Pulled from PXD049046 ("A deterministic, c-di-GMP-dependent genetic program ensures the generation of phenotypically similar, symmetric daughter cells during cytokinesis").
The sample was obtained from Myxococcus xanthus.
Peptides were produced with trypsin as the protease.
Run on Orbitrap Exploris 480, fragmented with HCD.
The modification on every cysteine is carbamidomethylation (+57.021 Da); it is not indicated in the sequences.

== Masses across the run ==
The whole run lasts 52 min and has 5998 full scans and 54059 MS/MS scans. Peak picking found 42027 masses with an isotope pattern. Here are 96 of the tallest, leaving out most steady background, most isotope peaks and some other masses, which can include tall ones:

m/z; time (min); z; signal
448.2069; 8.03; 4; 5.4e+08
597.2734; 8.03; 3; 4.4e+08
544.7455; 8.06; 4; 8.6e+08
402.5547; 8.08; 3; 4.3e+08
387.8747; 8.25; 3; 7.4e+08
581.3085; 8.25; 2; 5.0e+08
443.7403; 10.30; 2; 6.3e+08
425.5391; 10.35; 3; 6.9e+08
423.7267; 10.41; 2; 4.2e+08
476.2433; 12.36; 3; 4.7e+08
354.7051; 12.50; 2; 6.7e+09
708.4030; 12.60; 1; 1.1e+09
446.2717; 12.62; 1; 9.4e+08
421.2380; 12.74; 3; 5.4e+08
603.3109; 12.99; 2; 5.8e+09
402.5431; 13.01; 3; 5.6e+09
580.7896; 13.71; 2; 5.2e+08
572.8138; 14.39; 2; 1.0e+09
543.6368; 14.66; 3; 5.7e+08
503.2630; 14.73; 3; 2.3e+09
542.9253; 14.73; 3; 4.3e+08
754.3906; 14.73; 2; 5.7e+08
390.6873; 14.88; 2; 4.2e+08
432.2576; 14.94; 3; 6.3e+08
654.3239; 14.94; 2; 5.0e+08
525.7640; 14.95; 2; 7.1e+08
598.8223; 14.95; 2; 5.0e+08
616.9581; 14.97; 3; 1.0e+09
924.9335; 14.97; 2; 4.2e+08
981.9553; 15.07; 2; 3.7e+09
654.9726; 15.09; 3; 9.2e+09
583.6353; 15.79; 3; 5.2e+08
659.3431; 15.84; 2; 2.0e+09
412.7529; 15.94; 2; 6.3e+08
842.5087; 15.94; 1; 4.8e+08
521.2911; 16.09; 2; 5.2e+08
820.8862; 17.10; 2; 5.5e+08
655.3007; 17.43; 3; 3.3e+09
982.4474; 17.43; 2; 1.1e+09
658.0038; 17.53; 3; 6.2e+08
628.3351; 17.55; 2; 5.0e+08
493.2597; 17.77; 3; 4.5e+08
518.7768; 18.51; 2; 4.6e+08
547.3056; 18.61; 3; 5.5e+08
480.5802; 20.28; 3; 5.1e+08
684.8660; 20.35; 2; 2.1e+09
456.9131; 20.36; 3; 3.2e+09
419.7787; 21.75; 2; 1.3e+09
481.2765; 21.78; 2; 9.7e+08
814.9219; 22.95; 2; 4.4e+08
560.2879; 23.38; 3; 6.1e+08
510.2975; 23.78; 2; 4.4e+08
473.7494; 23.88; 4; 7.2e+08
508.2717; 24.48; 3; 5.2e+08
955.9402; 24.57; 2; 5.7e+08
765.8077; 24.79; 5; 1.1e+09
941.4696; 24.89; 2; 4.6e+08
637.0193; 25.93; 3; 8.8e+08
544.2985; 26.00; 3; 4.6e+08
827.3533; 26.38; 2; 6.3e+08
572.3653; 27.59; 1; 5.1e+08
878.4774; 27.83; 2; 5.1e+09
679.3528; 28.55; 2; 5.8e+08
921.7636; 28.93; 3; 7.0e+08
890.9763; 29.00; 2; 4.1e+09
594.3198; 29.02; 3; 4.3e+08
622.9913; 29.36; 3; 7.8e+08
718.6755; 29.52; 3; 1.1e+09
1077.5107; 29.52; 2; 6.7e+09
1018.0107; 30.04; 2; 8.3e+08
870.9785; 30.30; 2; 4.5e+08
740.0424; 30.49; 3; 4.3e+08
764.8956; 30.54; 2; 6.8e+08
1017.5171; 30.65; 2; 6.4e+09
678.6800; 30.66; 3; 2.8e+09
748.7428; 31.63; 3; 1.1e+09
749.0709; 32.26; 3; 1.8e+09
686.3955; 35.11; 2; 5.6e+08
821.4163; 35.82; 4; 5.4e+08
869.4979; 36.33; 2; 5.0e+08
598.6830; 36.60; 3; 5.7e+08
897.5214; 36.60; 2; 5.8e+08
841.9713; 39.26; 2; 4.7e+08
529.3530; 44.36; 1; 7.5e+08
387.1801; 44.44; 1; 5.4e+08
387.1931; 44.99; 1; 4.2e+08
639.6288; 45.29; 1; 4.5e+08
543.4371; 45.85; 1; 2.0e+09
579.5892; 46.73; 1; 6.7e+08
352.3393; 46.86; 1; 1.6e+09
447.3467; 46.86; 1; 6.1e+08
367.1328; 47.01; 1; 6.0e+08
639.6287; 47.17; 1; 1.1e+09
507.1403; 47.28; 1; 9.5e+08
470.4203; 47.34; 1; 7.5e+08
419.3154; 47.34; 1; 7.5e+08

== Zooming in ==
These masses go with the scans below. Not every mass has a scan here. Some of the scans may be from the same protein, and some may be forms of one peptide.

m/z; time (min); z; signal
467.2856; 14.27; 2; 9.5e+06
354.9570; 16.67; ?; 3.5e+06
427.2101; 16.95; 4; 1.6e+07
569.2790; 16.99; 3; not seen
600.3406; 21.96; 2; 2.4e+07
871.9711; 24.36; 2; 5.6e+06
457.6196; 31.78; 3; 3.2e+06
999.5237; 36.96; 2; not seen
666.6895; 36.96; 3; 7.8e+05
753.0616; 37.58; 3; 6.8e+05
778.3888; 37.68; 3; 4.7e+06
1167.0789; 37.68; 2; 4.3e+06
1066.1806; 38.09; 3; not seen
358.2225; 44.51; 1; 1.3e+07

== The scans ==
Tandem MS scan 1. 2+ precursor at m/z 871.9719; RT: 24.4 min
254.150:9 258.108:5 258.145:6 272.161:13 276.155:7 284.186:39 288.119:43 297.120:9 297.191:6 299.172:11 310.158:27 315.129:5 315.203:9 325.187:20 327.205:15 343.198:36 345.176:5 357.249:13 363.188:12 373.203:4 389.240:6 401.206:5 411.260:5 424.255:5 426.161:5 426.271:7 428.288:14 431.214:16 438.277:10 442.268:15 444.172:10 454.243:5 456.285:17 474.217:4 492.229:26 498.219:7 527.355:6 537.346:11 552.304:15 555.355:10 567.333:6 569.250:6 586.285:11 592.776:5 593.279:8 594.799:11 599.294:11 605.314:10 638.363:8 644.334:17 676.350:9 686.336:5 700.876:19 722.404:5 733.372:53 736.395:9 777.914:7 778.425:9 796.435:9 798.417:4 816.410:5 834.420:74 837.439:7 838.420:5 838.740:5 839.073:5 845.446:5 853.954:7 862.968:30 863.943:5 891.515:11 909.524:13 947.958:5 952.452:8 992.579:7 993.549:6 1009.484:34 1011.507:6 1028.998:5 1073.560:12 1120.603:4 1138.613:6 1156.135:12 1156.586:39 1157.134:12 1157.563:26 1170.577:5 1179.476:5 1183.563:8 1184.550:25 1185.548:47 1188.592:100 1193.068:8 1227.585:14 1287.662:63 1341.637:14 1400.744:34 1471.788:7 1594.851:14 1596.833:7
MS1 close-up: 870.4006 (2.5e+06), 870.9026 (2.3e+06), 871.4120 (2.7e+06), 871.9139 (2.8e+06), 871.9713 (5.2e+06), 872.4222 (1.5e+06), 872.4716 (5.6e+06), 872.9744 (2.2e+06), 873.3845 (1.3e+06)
Peak assignments: 254.150 is b3-H2O+ | 272.161 is b3+ | 315.203 is a4+ | 325.187 is b4-H2O+ | 343.198 is b4+ | 345.176 is y3-H2O+ | 363.188 is y3+ | 428.288 is a5+ | 456.285 is b5+ | 474.217 is y4-H2O+ | 492.229 is y4+ | 527.355 is a6+ | 555.355 is b6+ | 567.333 is int LVK(bio) | 586.285 is y9-NH3++ | 594.799 is y9++ | 605.314 is y5+ | 644.334 is y10++ | 676.350 is y6+ | 700.876 is y11++ | 733.372 is y7+ | 736.395 is y12++ | 777.914 is y13-H2O++ | 816.410 is y8-H2O+ | 834.420 is y8+ | 862.968 is precursor-H2O++ | 891.515 is b7-H2O+ | 909.524 is b7+ | 993.549 is b8-NH3+ | 1170.577 is y9-H2O+ | 1188.592 is y9+ | 1287.662 is y10+ | 1400.744 is y11+ | 1471.788 is y12+ | 1596.833 is b14+
Match: IGTALVK(bio)TGAIEESK (confidence 90%)
Protein: Type IV pilus assembly ATPase PilB (pilB, Q1D098)

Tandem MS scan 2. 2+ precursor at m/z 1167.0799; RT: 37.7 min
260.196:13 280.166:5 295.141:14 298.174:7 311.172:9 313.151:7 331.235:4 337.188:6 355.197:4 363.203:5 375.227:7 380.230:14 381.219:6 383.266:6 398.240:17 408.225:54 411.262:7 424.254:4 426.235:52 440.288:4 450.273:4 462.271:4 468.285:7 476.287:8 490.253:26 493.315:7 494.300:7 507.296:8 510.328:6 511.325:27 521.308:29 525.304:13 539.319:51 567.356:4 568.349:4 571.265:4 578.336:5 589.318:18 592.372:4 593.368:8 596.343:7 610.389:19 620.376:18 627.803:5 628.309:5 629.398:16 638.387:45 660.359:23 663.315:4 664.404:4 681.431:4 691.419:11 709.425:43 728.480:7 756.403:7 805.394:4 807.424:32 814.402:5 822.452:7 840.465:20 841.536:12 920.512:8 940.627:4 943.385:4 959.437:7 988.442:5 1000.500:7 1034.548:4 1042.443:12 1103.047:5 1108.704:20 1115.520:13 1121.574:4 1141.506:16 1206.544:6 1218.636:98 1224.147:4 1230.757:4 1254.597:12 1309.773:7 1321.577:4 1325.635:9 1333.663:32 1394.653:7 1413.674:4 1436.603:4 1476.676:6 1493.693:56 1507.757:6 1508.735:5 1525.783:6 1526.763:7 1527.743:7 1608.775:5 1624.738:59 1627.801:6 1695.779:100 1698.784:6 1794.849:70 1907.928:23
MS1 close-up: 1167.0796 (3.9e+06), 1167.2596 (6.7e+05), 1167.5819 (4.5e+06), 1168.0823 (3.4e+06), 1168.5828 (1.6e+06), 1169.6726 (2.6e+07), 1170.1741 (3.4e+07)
Peak assignments: 260.196 is y2+ | 280.166 is int PSL-H2O | 295.141 is b4-H2O+ | 298.174 is int PSL | 313.151 is b4+ | 355.197 is int GPSL | 375.227 is y3+ | 398.240 is a5+ | 408.225 is b5-H2O+ | 411.262 is int PSLI | 426.235 is b5+ | 490.253 is y4+ | 510.328 is int PSLIV | 511.325 is a6+ | 521.308 is b6-H2O+ | 539.319 is b6+ | 589.318 is y5+ | 610.389 is a7+ | 620.376 is b7-H2O+ | 638.387 is b7+ | 660.359 is y6+ | 681.431 is a8+ | 691.419 is b8-H2O+ | 709.425 is b8+ | 807.424 is y7+ | 822.452 is b9-H2O+ | 840.465 is b9+ | 920.512 is y8+ | 1000.500 is b10+ | 1034.548 is y9+ | 1103.047 is y20++ | 1115.520 is b11+ | 1121.574 is y10+ | 1218.636 is y11+ | 1333.663 is y12+ | 1476.676 is y13-NH3+ | 1493.693 is y13+ | 1508.735 is b15-H2O+ | 1624.738 is y14+ | 1695.779 is y15+ | 1794.849 is y16+ | 1907.928 is y17+
Match: AGPSLIVAMCDPSNIFAVDDLK (confidence 99%)
Protein: Type IV pilus assembly ATPase PilB (pilB, Q1D098)

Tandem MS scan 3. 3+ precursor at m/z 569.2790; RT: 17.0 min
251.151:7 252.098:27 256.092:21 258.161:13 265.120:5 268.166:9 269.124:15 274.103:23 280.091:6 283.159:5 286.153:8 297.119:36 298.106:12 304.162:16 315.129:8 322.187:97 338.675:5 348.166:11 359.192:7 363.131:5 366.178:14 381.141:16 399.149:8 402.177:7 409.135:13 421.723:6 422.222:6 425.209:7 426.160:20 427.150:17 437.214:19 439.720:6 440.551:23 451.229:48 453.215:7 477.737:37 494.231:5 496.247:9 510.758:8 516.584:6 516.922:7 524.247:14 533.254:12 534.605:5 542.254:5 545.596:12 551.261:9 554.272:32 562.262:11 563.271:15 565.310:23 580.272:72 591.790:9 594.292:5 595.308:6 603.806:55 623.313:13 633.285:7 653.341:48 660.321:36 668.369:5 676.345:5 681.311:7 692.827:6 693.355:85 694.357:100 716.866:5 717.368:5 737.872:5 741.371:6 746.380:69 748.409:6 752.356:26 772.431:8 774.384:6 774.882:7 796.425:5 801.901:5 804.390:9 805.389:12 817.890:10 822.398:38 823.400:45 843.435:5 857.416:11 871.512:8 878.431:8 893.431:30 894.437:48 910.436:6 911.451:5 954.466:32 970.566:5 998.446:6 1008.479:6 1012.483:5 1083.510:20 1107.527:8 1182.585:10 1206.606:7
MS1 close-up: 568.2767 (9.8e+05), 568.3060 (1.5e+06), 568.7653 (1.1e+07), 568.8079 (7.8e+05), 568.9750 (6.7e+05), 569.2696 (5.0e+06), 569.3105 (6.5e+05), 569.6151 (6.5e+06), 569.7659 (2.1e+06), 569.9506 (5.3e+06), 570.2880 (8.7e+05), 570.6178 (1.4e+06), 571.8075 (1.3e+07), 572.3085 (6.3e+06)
Peak assignments: 256.092 is b3-H2O+ | 274.103 is b3+ | 283.159 is y4++ | 322.187 is y2+ | 338.675 is y5-H2O++ | 366.178 is int DIH | 425.209 is b8++ | 437.214 is y3+ | 477.737 is y7++ | 516.584 is y12+++ | 516.922 is y12+++ M+1 | 524.247 is b5+ | 533.254 is y8-H2O++ | 542.254 is y8++ | 545.596 is y13+++ | 562.262 is b10-H2O++ | 563.271 is precursor-H2O+++ | 565.310 is y4+ | 591.790 is y9++ | 623.313 is b6+ | 633.285 is int PYEKD | 660.321 is y10++ | 676.345 is y5-H2O+ | 692.827 is b12++ | 694.357 is y5+ | 716.866 is y11++ | 717.368 is y11++ M+1 | 752.356 is b7+ | 774.384 is y12++ | 774.882 is y12++ M+1 | 817.890 is y13++ | 857.416 is y6+ | 954.466 is y7+ | 1012.483 is b9+ | 1083.510 is y8+ | 1182.585 is y9+
Match: ASDIHVEPYEKDFR (confidence 99%)
Protein: Type IV pilus assembly ATPase PilB (pilB, Q1D098)
Probably co-isolated: ENAELEFER, 2+, precursor 568.76. Ions: 304.162 is y2+ | 315.129 is b3+ | 451.229 is y3+ | 580.272 is y4+ | 693.355 is y5+ | 822.398 is y6+ | 893.431 is y7+

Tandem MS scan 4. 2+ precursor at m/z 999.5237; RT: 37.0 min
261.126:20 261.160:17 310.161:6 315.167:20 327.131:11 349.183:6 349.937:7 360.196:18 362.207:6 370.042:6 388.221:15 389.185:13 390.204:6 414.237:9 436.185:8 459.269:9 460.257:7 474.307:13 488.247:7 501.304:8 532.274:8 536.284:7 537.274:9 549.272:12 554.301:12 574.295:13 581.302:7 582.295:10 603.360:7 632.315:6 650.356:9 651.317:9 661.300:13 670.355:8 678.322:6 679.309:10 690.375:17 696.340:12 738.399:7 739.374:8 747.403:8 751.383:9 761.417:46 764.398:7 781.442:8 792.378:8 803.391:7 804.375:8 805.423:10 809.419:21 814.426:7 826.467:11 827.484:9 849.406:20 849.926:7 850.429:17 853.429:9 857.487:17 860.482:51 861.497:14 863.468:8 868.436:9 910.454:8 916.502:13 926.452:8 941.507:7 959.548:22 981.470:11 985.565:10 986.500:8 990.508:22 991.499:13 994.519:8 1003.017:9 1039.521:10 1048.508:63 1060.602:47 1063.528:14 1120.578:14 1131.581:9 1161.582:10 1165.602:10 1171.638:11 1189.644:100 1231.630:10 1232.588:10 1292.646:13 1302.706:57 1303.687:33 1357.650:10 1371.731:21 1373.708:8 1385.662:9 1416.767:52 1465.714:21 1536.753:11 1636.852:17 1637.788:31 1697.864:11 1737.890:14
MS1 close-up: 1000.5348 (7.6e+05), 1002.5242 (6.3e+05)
Peak assignments: 261.160 is b2+ | 362.207 is b3+ | 436.185 is int TGYN | 474.307 is y4+ | 554.301 is a5+ | 582.295 is b5+ | 678.322 is b6-H2O+ | 679.309 is b6-NH3+ | 690.375 is y6+ | 696.340 is b6+ | 761.417 is y7+ | 809.419 is b7+ | 860.482 is y8+ | 959.548 is y9+ | 1039.521 is b9+ | 1060.602 is y10+ | 1120.578 is b10-H2O+ | 1171.638 is y11-H2O+ | 1189.644 is y11+ | 1302.706 is y12+ | 1416.767 is y13+ | 1636.852 is y15+ | 1737.890 is y16+
Match: FLTGYNIETVVASEVSIR (confidence 90%)
Protein: Type IV pilus assembly ATPase PilB (pilB, Q1D098)

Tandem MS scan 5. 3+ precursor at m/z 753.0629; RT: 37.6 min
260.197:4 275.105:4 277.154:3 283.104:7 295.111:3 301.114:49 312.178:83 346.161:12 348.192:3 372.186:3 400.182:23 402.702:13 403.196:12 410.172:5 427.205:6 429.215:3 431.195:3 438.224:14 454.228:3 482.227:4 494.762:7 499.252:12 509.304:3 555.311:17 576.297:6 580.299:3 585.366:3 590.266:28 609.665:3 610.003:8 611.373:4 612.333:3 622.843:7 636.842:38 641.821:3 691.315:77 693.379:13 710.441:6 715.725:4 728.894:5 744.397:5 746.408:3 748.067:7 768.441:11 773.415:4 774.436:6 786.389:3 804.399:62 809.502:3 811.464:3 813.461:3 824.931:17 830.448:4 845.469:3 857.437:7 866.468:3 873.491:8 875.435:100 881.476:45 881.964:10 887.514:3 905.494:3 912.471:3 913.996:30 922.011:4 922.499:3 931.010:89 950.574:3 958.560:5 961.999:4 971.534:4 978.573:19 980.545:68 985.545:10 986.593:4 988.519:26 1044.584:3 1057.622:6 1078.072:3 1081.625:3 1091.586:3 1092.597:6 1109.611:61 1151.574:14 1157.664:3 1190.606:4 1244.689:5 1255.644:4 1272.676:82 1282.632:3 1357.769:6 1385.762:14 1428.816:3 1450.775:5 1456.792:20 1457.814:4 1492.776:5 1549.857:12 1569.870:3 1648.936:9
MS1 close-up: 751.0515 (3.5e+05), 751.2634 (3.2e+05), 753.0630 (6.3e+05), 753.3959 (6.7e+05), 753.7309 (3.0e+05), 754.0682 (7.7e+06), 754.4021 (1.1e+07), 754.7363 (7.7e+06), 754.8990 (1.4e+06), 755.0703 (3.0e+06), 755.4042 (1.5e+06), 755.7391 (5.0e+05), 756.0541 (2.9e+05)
Peak assignments: 260.197 is y2+ | 275.105 is b2+ | 431.195 is b4+ | 585.366 is y5+ | 773.415 is y13++ | 813.461 is y7+ | 905.494 is y16-NH3++ | 913.996 is y16++ | 1190.606 is y10+
Match: (pyro)-QYGVPAINLKDFDVEPDIIK (confidence 90%)
Protein: Type IV pilus assembly ATPase PilB (pilB, Q1D098)

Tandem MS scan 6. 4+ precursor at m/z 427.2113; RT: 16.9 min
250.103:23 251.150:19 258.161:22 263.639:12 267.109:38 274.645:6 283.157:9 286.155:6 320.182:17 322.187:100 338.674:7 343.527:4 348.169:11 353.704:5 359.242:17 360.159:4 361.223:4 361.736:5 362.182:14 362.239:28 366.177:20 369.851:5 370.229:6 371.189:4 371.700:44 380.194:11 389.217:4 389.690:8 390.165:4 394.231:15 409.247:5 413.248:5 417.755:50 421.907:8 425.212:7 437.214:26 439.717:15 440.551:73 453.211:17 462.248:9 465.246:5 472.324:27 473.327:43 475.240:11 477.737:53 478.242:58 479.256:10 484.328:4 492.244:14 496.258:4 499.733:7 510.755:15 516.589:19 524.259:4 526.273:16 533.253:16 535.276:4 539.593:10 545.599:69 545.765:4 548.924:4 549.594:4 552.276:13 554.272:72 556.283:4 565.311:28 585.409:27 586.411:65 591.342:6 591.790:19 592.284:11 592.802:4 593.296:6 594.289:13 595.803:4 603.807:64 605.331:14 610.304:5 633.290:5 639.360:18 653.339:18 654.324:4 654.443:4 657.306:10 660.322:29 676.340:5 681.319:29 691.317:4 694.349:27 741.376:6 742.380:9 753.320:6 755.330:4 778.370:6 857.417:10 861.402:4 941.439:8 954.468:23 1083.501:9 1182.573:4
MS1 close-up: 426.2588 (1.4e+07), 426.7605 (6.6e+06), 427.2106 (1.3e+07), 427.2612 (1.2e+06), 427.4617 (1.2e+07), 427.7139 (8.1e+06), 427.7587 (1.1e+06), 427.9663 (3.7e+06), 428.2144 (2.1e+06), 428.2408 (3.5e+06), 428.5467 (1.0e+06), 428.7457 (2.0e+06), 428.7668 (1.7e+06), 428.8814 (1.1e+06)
Same neutral mass as scan 3, in a different charge state and at about the same time. The peaks in common include that scan's y7+, y7++, y8+, y9+, y9++, y10++, y12+++ and y13+++.
Peak assignments: 274.645 is y4-NH3++ | 283.157 is y4++ | 322.187 is y2+ | 338.674 is y5-H2O++ | 366.177 is int DIH | 390.165 is int EPY | 425.212 is b8++ | 437.214 is y3+ | 440.551 is y10+++ | 453.211 is int SDIH | 465.246 is int DIHV | 477.737 is y7++ | 478.242 is y11+++ | 516.589 is y12+++ | 533.253 is y8-H2O++ | 545.599 is y13+++ | 565.311 is y4+ | 591.790 is y9++ | 633.290 is int PYEKD | 660.322 is y10++ | 676.340 is y5-H2O+ | 694.349 is y5+ | 857.417 is y6+ | 954.468 is y7+ | 1083.501 is y8+ | 1182.573 is y9+
Match: ASDIHVEPYEKDFR (confidence 99%)
Protein: Type IV pilus assembly ATPase PilB (pilB, Q1D098)
Probably co-isolated: EHILLAR, 2+, precursor 426.26. Ions: 267.109 is b2+ | 359.242 is y3+ | 380.194 is b3+ | 472.324 is y4+ | 585.409 is y5+

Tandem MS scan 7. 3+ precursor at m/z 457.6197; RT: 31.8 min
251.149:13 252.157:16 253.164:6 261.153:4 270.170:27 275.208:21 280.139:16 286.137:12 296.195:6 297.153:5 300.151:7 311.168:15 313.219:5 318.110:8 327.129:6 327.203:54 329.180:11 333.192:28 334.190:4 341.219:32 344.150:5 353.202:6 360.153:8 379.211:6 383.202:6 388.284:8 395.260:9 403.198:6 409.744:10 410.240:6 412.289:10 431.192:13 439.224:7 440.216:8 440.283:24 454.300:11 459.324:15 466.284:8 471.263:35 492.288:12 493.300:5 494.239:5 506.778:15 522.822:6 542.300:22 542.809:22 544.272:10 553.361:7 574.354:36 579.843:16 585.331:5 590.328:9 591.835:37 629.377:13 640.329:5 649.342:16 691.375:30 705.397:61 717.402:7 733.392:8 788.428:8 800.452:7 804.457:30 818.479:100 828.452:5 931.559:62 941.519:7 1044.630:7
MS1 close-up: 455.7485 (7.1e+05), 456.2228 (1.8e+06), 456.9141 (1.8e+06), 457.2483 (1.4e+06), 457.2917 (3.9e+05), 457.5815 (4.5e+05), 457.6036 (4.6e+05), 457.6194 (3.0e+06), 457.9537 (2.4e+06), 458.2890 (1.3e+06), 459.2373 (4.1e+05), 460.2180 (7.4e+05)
Peak assignments: 275.208 is y2+ | 318.110 is int MDA | 327.203 is b3+ | 341.219 is int NLI | 353.202 is y6++ | 409.744 is y7++ | 412.289 is a4+ | 431.192 is int LMDA | 440.283 is b4+ | 454.300 is int NLIL | 459.324 is y4+ | 466.284 is y8++ | 522.822 is y9++ | 553.361 is b5+ | 574.354 is y5+ | 579.843 is y10++ | 629.377 is y11++ | 705.397 is y6+ | 818.479 is y7+ | 931.559 is y8+ | 1044.630 is y9+
Match: LVNLILMDAIKK (confidence 99%)
Protein: Type IV pilus assembly ATPase PilB (pilB, Q1D098)
Probably co-isolated: ADVAAHITGTVWK, 3+, precursor 456.91. Ions: 286.137 is b3+ | 333.192 is y2+ | 590.328 is y5+ | 691.375 is y6+ | 804.457 is y7+ | 941.519 is y8+

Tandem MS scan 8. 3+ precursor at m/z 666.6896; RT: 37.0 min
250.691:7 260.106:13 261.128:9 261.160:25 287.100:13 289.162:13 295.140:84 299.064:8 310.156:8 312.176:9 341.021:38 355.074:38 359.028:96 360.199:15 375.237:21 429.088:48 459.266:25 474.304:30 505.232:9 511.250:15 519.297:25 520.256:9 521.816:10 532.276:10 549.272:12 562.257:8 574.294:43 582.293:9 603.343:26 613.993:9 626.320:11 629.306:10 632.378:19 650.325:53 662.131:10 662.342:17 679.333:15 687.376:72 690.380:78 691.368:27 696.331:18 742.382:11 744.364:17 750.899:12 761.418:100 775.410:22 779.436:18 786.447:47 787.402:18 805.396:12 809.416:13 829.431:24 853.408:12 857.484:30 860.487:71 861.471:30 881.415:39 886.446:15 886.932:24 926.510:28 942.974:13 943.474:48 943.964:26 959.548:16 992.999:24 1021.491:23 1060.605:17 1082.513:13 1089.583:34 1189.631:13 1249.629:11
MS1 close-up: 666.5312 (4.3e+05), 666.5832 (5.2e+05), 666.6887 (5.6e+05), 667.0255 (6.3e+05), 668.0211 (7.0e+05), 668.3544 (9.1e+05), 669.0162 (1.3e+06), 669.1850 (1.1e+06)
Same neutral mass as scan 4, in a different charge state and at about the same time. Shared peaks include that scan's b7+, y4+, y6+, y7+, y8+, y9+, y10+ and y11+.
Peak assignments: 261.160 is b2+ | 375.237 is y3+ | 474.304 is y4+ | 582.293 is b5+ | 603.343 is y5+ | 690.380 is y6+ | 696.331 is b6+ | 761.418 is y7+ | 809.416 is b7+ | 860.487 is y8+ | 959.548 is y9+ | 1021.491 is b9-H2O+ | 1060.605 is y10+ | 1189.631 is y11+
Match: FLTGYNIETVVASEVSIR (confidence 99%)
Protein: Type IV pilus assembly ATPase PilB (pilB, Q1D098)

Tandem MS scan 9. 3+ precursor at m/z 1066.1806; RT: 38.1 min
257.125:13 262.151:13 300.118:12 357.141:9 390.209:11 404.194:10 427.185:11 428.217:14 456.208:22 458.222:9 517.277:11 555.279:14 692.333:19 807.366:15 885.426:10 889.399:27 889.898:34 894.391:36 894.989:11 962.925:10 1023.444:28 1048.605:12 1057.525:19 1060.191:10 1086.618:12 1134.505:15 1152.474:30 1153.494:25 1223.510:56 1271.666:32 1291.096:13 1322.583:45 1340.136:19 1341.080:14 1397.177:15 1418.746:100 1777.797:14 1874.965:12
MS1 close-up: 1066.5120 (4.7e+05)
Peak assignments: 257.125 is b3+ | 262.151 is y2+ | 300.118 is int PSD | 357.141 is int PSDG | 390.209 is y4+ | 404.194 is b4+ | 456.208 is int PSDGV | 517.277 is b5+ | 555.279 is int PSDGVV | 692.333 is y7+ | 807.366 is y8+ | 889.399 is y18++ | 889.898 is y18++ M+1 | 894.391 is y9+ | 962.925 is y19++ | 1023.444 is y10+ | 1152.474 is y11+ | 1223.510 is y12+ | 1271.666 is b12+ | 1322.583 is y13+ | 1340.136 is y26++ | 1418.746 is b13+ | 1777.797 is y18+
Match: ANAFIVEALRDAFPSDGVVAEESDNTSGASR isolated at M+1 (confidence 90%)
Protein: 3'(2'),5-bisphosphonucleoside 3'(2')-phosphohydrolase (BHS09_11360, A0AAE6FYW8)

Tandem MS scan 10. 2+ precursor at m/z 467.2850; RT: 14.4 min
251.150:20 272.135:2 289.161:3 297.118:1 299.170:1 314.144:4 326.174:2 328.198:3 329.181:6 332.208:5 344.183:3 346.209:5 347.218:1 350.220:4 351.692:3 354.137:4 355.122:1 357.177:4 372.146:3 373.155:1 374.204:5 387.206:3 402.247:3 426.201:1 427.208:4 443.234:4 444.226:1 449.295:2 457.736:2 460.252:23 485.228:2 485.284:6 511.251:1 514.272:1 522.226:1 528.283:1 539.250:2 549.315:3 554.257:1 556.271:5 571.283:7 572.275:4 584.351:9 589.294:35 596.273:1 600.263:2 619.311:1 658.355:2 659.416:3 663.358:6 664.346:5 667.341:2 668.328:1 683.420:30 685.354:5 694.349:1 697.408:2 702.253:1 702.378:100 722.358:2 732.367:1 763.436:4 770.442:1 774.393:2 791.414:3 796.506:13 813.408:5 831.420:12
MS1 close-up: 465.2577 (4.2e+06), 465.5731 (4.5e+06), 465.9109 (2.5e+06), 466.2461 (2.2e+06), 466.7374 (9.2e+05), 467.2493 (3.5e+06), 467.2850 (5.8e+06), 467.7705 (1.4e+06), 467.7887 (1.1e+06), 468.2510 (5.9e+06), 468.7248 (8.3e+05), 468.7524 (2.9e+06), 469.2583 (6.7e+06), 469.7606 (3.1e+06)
Peak assignments: 251.150 is b2+ | 272.135 is y2-NH3+ | 289.161 is y2+ | 332.208 is b3-H2O+ | 350.220 is b3+ | 485.284 is y4+ | 584.351 is y5+ | 683.420 is y6+ | 796.506 is y7+
Match: HLVVPVNR (confidence 99%)
Protein: Type IV pilus assembly ATPase PilB (pilB, Q1D098)
Probably co-isolated: AAQNFLNR, 2+, precursor 467.25. Ions: 402.247 is y3+ | 549.315 is y4+ | 663.358 is y5+ | 791.414 is y6+

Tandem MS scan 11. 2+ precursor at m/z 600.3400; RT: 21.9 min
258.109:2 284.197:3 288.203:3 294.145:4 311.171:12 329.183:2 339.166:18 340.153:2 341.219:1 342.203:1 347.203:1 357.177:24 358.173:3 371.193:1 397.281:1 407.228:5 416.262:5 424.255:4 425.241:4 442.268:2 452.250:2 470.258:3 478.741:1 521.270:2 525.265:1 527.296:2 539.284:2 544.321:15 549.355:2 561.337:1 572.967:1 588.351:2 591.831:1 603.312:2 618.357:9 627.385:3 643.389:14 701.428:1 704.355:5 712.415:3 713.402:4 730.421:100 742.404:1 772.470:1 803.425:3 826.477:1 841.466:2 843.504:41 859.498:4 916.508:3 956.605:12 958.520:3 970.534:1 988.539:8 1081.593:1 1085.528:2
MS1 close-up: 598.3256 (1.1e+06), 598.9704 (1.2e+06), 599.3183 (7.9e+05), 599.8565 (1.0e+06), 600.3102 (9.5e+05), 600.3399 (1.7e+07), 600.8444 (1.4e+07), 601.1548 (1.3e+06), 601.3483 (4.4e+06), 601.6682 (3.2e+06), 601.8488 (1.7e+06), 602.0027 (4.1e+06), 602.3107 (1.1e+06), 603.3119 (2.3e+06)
Peak assignments: 288.203 is y2+ | 329.183 is a3+ | 339.166 is b3-H2O+ | 340.153 is b3-NH3+ | 341.219 is int NLI | 357.177 is b3+ | 416.262 is y3+ | 442.268 is a4+ | 452.250 is b4-H2O+ | 470.258 is b4+ | 527.296 is y4-NH3+ | 539.284 is b5-H2O+ | 544.321 is y4+ | 591.831 is precursor-NH3++ | 643.389 is y5+ | 712.415 is y6-H2O+ | 730.421 is y6+ | 826.477 is y7-NH3+ | 843.504 is y7+
Match: ENLISVQQLR (confidence 99%)
Protein: Type IV pilus assembly ATPase PilB (pilB, Q1D098)
Probably co-isolated: VLEQLGTLATR, 2+, precursor 600.85. Ions: 342.203 is b3+ | 347.203 is y3+ | 561.337 is y5+ | 618.357 is y6+ | 859.498 is y8+ | 988.539 is y9+

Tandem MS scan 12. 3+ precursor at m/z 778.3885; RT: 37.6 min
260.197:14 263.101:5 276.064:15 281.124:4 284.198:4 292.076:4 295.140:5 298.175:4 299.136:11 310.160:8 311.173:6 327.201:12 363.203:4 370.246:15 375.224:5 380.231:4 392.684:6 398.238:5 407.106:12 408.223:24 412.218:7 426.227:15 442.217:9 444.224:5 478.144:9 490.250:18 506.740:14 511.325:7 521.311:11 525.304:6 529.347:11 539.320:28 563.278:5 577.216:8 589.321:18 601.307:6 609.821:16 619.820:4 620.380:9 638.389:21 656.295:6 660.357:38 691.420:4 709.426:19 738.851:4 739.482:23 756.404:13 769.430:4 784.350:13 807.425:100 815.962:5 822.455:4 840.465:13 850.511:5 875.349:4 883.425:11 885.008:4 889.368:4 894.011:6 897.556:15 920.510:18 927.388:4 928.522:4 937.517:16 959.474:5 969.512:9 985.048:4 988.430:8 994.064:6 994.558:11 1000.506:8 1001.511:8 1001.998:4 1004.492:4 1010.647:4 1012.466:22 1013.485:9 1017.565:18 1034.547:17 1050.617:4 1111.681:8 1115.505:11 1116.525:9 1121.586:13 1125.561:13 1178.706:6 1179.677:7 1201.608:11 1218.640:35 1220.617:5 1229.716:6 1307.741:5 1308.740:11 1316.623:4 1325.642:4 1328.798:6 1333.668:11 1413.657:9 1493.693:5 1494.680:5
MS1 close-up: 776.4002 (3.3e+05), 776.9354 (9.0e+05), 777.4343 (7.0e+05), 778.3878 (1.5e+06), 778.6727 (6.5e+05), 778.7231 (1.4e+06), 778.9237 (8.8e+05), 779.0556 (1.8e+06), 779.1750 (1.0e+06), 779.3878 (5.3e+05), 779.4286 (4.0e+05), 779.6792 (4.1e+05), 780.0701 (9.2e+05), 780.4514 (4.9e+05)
Same neutral mass as scan 2, in a different charge state and at about the same time. The peaks in common include that scan's y6+, y7+, y8+, y9+, y10+, y11+, y12+ and y13+.
Peak assignments: 260.197 is y2+ | 276.064 is int CD | 281.124 is int PSN-H2O | 284.198 is int IVA | 292.076 is int MC | 295.140 is b4-H2O+ | 298.175 is int PSL | 299.136 is int PSN | 375.224 is y3+ | 407.106 is int MCD | 408.223 is b5-H2O+ | 412.218 is int PSNI | 478.144 is int AMCD | 490.250 is y4+ | 511.325 is a6+ | 521.311 is b6-H2O+ | 539.320 is b6+ | 589.321 is y5+ | 601.307 is y11-NH3++ | 609.821 is y11++ | 620.380 is b7-H2O+ | 638.389 is b7+ | 660.357 is y6+ | 691.420 is b8-H2O+ | 709.426 is b8+ | 807.425 is y7+ | 822.455 is b9-H2O+ | 840.465 is b9+ | 920.510 is y8+ | 1000.506 is b10+ | 1001.511 is b10+ M+1 | 1001.998 is y18-H2O++ | 1034.547 is y9+ | 1121.586 is y10+ | 1201.608 is y11-NH3+ | 1218.640 is y11+ | 1333.668 is y12+ | 1413.657 is b14+ | 1493.693 is y13+
Match: AGPSLIVAMCDPSNIFAVDDLK (confidence 99%)
Protein: Type IV pilus assembly ATPase PilB (pilB, Q1D098)

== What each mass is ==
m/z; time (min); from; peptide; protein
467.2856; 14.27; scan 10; HLVVPVNR; pilB
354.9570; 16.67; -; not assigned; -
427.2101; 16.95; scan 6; ASDIHVEPYEKDFR; pilB
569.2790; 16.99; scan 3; ASDIHVEPYEKDFR; pilB
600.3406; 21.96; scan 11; ENLISVQQLR; pilB
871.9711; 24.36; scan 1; IGTALVK(bio)TGAIEESK; pilB
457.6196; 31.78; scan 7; LVNLILMDAIKK; pilB
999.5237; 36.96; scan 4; FLTGYNIETVVASEVSIR; pilB
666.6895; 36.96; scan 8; FLTGYNIETVVASEVSIR; pilB
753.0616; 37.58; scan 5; (pyro)-QYGVPAINLKDFDVEPDIIK; pilB
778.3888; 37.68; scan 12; AGPSLIVAMCDPSNIFAVDDLK; pilB
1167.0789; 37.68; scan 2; AGPSLIVAMCDPSNIFAVDDLK; pilB
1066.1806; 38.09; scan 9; ANAFIVEALRDAFPSDGVVAEESDNTSGASR isolated at M+1; 3'(2'),5-bisphosphonucleoside 3'(2')-phosphohydrolase (A0AAE6FYW8)
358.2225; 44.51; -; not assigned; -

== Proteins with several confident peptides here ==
- Scans 1, 2, 3, 4, 5, 6, 7, 8, 10, 11 and 12: 8 peptides of Type IV pilus assembly ATPase PilB (pilB, Q1D098). These scans cover residues 12-21, 34-48, 56-75, 85-132, 182-193 and 195-208 of its 566 residues.